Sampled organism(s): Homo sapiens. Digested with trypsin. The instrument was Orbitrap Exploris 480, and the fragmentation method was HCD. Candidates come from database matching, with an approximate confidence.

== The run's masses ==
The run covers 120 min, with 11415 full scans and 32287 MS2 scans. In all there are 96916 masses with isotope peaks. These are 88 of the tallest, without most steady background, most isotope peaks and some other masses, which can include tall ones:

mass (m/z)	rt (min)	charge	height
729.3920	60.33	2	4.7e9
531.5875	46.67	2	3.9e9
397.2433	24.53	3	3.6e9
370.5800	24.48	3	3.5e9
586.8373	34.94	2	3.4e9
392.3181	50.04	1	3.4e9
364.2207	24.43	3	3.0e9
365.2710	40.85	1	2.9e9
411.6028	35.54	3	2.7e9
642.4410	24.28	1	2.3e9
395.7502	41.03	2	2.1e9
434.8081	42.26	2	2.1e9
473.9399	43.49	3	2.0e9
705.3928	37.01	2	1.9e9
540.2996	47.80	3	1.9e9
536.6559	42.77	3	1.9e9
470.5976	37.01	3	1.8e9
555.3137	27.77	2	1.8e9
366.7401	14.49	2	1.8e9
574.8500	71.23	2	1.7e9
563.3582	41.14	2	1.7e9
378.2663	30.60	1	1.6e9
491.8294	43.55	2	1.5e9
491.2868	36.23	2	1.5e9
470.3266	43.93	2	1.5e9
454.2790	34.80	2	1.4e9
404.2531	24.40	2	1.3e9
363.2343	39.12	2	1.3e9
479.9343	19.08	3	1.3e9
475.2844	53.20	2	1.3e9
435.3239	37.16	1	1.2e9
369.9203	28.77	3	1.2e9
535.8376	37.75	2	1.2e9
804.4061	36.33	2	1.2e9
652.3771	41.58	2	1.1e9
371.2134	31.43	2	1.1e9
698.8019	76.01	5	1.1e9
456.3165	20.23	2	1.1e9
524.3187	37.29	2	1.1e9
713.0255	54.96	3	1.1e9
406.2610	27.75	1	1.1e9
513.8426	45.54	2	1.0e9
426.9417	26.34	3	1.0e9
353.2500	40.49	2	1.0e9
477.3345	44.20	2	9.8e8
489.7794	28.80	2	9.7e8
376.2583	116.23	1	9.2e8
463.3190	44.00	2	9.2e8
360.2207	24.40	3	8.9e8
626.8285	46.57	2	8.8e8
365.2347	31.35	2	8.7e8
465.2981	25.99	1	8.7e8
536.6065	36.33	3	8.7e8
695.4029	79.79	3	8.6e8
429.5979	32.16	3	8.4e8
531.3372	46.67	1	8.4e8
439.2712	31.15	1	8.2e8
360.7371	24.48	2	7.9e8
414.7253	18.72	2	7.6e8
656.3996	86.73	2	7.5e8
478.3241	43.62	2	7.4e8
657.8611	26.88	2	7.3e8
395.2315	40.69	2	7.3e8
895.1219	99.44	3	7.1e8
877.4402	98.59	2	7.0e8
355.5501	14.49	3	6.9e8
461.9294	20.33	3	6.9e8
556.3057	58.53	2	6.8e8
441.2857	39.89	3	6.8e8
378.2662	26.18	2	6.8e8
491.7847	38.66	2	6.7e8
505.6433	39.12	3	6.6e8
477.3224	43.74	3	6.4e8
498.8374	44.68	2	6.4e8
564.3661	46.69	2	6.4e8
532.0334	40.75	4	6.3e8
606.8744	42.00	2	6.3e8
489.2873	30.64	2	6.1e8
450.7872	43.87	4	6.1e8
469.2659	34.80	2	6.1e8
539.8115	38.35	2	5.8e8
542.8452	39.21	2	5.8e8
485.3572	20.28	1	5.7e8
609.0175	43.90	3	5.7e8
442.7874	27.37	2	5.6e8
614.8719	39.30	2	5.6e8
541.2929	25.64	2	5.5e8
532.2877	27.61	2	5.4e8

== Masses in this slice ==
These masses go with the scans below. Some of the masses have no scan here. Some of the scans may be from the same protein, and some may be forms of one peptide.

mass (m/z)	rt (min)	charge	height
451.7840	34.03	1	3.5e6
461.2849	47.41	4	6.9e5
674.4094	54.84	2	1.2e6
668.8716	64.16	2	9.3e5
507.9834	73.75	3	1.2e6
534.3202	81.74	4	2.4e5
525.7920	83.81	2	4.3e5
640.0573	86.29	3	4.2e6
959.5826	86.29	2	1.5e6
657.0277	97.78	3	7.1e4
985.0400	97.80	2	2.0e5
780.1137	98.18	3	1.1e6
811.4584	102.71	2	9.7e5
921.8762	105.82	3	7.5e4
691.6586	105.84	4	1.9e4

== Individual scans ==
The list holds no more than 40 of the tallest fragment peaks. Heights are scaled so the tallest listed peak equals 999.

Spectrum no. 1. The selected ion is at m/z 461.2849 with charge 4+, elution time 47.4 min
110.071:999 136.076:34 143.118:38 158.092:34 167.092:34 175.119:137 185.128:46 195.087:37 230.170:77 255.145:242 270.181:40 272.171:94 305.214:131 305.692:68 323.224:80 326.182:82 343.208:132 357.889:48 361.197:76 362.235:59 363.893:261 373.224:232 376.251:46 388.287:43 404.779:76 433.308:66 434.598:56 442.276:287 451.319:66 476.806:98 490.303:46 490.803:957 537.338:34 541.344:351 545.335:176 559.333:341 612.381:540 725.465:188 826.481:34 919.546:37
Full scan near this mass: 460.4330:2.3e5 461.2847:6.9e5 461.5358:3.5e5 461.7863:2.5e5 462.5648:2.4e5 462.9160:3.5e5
Match: (+304.21)-AK(+304.21)N(+0.98)GHLAVVAPR, probability 0.98
Protein: Unconventional myosin-Ic (MYO1C, O00159)
Marked peaks: {"imm H": 110.071, "y1-17": 158.092, "internal-GH-28": 167.092, "y1": 175.119, "internal-LA": 185.128, "internal-GH": 195.087, "y2-17": 255.145, "internal-AVV": 270.181, "y2": 272.171, "tag ion": 305.214, "y3-17": 326.182, "y3": 343.208, "b5(3+)": 373.224, "b1": 376.251, "b2(2+)": 404.779, "b7(3+)": 434.598, "y4": 442.276, "b4(2+)": 490.803, "y5": 541.344, "b5(2+)": 559.333, "y6": 612.381, "y7": 725.465, "y9": 919.546}

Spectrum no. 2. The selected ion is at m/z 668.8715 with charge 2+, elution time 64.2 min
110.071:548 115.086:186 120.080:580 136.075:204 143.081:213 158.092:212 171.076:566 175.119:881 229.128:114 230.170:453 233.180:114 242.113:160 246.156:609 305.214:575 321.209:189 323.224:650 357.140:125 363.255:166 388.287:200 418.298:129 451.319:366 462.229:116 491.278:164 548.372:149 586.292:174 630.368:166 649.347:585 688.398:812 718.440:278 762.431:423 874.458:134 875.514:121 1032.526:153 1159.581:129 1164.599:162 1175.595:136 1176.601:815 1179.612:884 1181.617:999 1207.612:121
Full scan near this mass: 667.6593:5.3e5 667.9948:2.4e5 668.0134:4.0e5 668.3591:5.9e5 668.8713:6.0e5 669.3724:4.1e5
Match: (+304.21)-SAADLISQ(+0.98)AR, probability 0.98
Protein: Dihydropyrimidinase-related protein 3 (DPYSL3, Q14195)
Marked peaks: {"y1-17": 158.092, "y1": 175.119, "y2-17": 229.128, "y2": 246.156, "tag ion": 305.214, "y4": 462.229, "b4": 649.347, "y6": 688.398, "b5": 762.431, "y8": 874.458, "b6": 875.514}

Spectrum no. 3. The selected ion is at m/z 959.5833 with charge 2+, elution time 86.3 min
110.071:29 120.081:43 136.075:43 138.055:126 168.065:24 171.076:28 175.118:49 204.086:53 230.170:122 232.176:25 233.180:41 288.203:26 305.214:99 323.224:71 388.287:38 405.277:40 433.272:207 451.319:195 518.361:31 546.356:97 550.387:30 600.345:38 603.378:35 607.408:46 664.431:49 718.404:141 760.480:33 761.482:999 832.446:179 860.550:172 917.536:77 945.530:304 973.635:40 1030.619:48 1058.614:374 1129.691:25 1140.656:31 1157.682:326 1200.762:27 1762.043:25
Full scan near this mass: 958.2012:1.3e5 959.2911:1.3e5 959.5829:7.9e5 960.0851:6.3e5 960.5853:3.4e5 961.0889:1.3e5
Match: (+304.21)-QIGDNLIVPGGVK(+304.21), probability 0.99
Protein: Dihydropyrimidinase-related protein 3 (DPYSL3, Q14195)
Marked peaks: {"tag ion": 305.214, "a1": 405.277, "b1": 433.272, "y1": 451.319, "a2": 518.361, "b2": 546.356, "y2": 550.387, "b3": 603.378, "y3": 607.408, "y4": 664.431, "b4": 718.404, "y5": 761.482, "b5": 832.446, "y6": 860.550, "a6": 917.536, "b6": 945.530, "y7": 973.635, "a7": 1030.619, "b7": 1058.614, "a8": 1129.691, "b8-17": 1140.656, "b8": 1157.682, "y9": 1200.762}

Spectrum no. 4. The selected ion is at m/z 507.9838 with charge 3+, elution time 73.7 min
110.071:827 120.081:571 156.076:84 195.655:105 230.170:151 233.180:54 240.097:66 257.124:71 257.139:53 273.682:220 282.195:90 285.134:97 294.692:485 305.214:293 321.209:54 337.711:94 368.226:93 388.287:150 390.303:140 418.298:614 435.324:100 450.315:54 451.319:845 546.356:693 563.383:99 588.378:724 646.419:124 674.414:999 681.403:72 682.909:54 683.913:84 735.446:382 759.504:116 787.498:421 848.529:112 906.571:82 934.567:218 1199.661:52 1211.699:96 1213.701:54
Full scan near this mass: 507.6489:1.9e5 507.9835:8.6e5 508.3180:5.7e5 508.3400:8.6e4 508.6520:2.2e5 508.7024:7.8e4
Match: (+304.21)-IQQLFHK(+304.21), probability 0.99
Protein: Angiopoietin-related protein 4 (ANGPTL4, Q9BY76)
Marked peaks: {"imm H": 110.071, "imm F": 120.081, "internal-QQ": 257.124, "internal-FH-28": 257.139, "internal-FH": 285.134, "y2(2+)": 294.692, "tag ion": 305.214, "y3(2+)": 368.226, "a1": 390.303, "b1": 418.298, "y1": 451.319, "b2": 546.356, "y2": 588.378, "a3": 646.419, "b3": 674.414, "y3": 735.446, "a4": 759.504, "b4": 787.498, "y4": 848.529, "a5": 906.571, "b5": 934.567}

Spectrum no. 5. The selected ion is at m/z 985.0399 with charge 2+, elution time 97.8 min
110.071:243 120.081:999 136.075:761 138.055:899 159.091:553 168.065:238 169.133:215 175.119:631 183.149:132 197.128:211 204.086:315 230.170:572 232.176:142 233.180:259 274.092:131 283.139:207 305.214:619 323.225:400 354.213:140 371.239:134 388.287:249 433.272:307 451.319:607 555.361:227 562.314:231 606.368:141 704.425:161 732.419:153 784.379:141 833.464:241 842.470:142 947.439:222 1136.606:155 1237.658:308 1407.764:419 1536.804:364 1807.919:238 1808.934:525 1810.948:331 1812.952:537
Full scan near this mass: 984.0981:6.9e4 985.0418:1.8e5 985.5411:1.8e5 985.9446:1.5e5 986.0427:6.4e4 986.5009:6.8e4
Match: (+304.21)-QEGLTFFGTELAPVR, probability 0.99
Protein: Pre-B-cell leukemia transcription factor-interacting protein 1 (PBXIP1, Q96AQ6)
Marked peaks: {"imm F": 120.081, "y1": 175.119, "tag ion": 305.214, "y3-17": 354.213, "y3": 371.239, "b1": 433.272, "y5": 555.361, "b2": 562.314, "a4": 704.425, "b4": 732.419, "b5": 833.464, "y8": 842.470, "y10": 1136.606, "y11": 1237.658, "y13": 1407.764, "y14": 1536.804}

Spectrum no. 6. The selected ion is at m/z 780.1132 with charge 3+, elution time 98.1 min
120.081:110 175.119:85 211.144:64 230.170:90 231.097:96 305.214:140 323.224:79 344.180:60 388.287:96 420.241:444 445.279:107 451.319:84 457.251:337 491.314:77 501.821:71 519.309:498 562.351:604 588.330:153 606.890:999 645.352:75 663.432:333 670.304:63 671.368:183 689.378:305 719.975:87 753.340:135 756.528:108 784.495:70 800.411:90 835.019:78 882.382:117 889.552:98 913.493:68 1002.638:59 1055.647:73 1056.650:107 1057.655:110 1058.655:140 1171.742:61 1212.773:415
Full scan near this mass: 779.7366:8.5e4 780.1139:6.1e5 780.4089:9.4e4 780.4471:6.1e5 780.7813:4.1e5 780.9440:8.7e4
Match: (+304.21)-DVC(+47.98)TELLPLIK(+304.21)PQGR, probability 0.90
Protein: Carbonyl reductase [NADPH] 1 (CBR1, P16152)
Marked peaks: {"y1": 175.119, "internal-LP": 211.144, "internal-TE": 231.097, "tag ion": 305.214, "internal-TEL": 344.180, "b1": 420.241, "y5(2+)": 445.279, "y4": 457.251, "a2": 491.314, "y6(2+)": 501.821, "b2": 519.309, "y8(2+)": 606.890, "y9(2+)": 663.432, "b3": 670.304, "y10(2+)": 719.975, "b4-18": 753.340, "internal-PLIK(+304.21)": 756.528, "y11(2+)": 784.495, "y12(2+)": 835.019, "b5-18": 882.382, "y5": 889.552, "y6": 1002.638, "y8": 1212.773}

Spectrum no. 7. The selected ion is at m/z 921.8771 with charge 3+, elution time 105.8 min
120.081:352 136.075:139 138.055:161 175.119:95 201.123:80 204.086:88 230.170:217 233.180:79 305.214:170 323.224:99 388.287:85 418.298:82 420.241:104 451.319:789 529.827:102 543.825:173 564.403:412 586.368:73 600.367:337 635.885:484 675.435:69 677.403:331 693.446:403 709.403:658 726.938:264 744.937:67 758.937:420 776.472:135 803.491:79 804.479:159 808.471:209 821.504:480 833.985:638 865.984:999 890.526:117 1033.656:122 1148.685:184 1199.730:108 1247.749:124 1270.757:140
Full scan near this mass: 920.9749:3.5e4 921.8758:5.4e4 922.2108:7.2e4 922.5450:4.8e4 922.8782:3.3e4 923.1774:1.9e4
Match: (+304.21)-DK(+304.21)SFLAM(+15.99)VVDIVQELK(+304.21), probability 0.99
Protein: Pyridoxal kinase (PDXK, O00764)
Marked peaks: {"imm F": 120.081, "tag ion": 305.214, "b1": 420.241, "y1": 451.319, "b4(2+)": 543.825, "y2": 564.403, "b5(2+)": 600.367, "b6(2+)": 635.885, "y3-18": 675.435, "y3": 693.446, "b7(2+)": 709.403, "b8(2+)": 758.937, "y4-18": 803.491, "y4-17": 804.479, "b9(2+)": 808.471, "y4": 821.504, "b10(2+)": 865.984, "y6": 1033.656, "y7": 1148.685, "b5": 1199.730, "y8": 1247.749, "b6": 1270.757}

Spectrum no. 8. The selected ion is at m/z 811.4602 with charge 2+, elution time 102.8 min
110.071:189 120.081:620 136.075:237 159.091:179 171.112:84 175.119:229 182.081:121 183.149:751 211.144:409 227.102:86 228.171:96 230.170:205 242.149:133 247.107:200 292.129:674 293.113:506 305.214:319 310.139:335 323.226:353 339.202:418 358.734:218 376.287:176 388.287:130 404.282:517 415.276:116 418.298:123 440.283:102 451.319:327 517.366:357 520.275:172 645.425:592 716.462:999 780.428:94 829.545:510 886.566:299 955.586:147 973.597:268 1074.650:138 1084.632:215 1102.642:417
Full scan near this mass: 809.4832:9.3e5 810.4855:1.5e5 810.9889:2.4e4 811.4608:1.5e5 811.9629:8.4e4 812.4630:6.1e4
Match: (+304.21)-VLQALGSEPIQY, probability 0.99
Protein: Unconventional myosin-Ic (MYO1C, O00159)
Marked peaks: {"imm Y": 136.075, "internal-LG": 171.112, "y1": 182.081, "internal-PI-28": 183.149, "internal-PI": 211.144, "internal-EP": 227.102, "internal-LQ": 242.149, "y2-18": 292.129, "y2-17": 293.113, "tag ion": 305.214, "y2": 310.139, "internal-PIQ": 339.202, "a1": 376.287, "b1": 404.282, "b2": 517.366, "y4": 520.275, "b3": 645.425, "b4": 716.462, "b5": 829.545, "b6": 886.566, "b7-18": 955.586, "b7": 973.597, "a8": 1074.650, "b8-18": 1084.632, "b8": 1102.642}

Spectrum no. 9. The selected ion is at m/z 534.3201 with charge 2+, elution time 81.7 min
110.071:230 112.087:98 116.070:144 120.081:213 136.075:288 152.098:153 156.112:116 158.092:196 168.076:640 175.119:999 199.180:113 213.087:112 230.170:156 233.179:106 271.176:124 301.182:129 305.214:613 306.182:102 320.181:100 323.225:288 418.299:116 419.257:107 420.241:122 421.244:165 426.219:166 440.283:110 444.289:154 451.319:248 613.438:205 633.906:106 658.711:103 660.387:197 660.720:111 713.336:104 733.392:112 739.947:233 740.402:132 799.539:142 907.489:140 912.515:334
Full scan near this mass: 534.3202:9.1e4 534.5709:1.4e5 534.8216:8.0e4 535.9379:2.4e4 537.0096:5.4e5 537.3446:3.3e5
Match: no peptide assigned

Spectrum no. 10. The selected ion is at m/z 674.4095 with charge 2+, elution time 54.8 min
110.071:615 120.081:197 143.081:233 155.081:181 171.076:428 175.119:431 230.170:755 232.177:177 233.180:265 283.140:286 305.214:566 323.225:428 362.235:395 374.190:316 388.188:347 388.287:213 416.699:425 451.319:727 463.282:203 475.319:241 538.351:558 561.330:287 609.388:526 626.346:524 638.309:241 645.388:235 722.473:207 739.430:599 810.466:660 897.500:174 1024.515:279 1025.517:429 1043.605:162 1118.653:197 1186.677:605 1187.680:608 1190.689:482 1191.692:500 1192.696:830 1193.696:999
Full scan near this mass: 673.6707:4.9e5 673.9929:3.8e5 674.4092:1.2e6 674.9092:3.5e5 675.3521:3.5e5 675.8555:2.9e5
Match: (+304.21)-GTYLASK(+304.21), probability 0.99
Protein: Hydroxysteroid dehydrogenase-like protein 2 (HSDL2, Q6YN16)
Marked peaks: {"tag ion": 305.214, "b1": 362.235, "y1": 451.319, "b2": 463.282, "y2": 538.351, "y3": 609.388, "b3": 626.346, "y4": 722.473, "b4": 739.430, "b5": 810.466, "b6": 897.500}

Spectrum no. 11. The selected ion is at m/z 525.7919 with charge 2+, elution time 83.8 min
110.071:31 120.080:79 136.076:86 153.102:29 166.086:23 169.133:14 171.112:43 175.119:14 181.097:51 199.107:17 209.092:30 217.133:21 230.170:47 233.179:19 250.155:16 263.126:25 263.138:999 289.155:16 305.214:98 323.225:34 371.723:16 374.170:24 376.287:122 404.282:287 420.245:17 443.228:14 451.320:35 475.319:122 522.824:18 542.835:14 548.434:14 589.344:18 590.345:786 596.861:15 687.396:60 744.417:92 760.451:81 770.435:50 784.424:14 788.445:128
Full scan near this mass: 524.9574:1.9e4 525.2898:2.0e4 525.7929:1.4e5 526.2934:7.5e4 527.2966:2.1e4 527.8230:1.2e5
Match: (+304.21)-VADPTPF, probability 0.99
Protein: Carbonyl reductase [NADPH] 1 (CBR1, P16152)
Marked peaks: {"imm F": 120.080, "y1": 166.086, "internal-PT-28": 171.112, "internal-PT-18": 181.097, "internal-PT": 199.107, "y2": 263.138, "tag ion": 305.214, "a1": 376.287, "b1": 404.282, "y4-18": 443.228, "b2": 475.319, "b3": 590.345, "b4": 687.396, "a5": 760.451, "b5-18": 770.435, "b5": 788.445}

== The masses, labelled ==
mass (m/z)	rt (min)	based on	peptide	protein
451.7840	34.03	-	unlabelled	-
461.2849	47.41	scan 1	(+304.21)-AK(+304.21)N(+0.98)GHLAVVAPR	MYO1C
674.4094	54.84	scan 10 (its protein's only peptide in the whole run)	(+304.21)-GTYLASK(+304.21)	HSDL2 (rests on one peptide)
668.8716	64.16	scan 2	(+304.21)-SAADLISQ(+0.98)AR	DPYSL3
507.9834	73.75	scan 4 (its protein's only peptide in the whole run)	(+304.21)-IQQLFHK(+304.21)	ANGPTL4 (rests on one peptide)
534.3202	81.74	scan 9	unlabelled	-
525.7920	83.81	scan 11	(+304.21)-VADPTPF	CBR1
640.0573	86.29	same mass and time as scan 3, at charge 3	(+304.21)-QIGDNLIVPGGVK(+304.21)	DPYSL3
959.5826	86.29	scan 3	(+304.21)-QIGDNLIVPGGVK(+304.21)	DPYSL3
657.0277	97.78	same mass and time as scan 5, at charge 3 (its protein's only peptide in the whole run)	(+304.21)-QEGLTFFGTELAPVR	PBXIP1 (rests on one peptide)
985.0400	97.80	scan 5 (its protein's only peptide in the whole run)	(+304.21)-QEGLTFFGTELAPVR	PBXIP1 (rests on one peptide)
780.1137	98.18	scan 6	(+304.21)-DVC(+47.98)TELLPLIK(+304.21)PQGR	CBR1
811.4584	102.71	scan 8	(+304.21)-VLQALGSEPIQY	MYO1C
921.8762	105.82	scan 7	(+304.21)-DK(+304.21)SFLAM(+15.99)VVDIVQELK(+304.21)	PDXK
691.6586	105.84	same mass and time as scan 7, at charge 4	(+304.21)-DK(+304.21)SFLAM(+15.99)VVDIVQELK(+304.21)	PDXK

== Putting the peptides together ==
- Scans 1 and 8: 2 peptides of Unconventional myosin-Ic (MYO1C, O00159). These scans cover residues 910-921 and 1048-1059 of its 1063 residues.
- Scans 2 and 3: 2 peptides of Dihydropyrimidinase-related protein 3 (DPYSL3, Q14195). These scans cover residues 44-56 and 259-268 of its 570 residues.
- Scans 6 and 11: 2 peptides of Carbonyl reductase [NADPH] 1 (CBR1, P16152). These scans cover residues 97-103 and 120-134 of its 277 residues.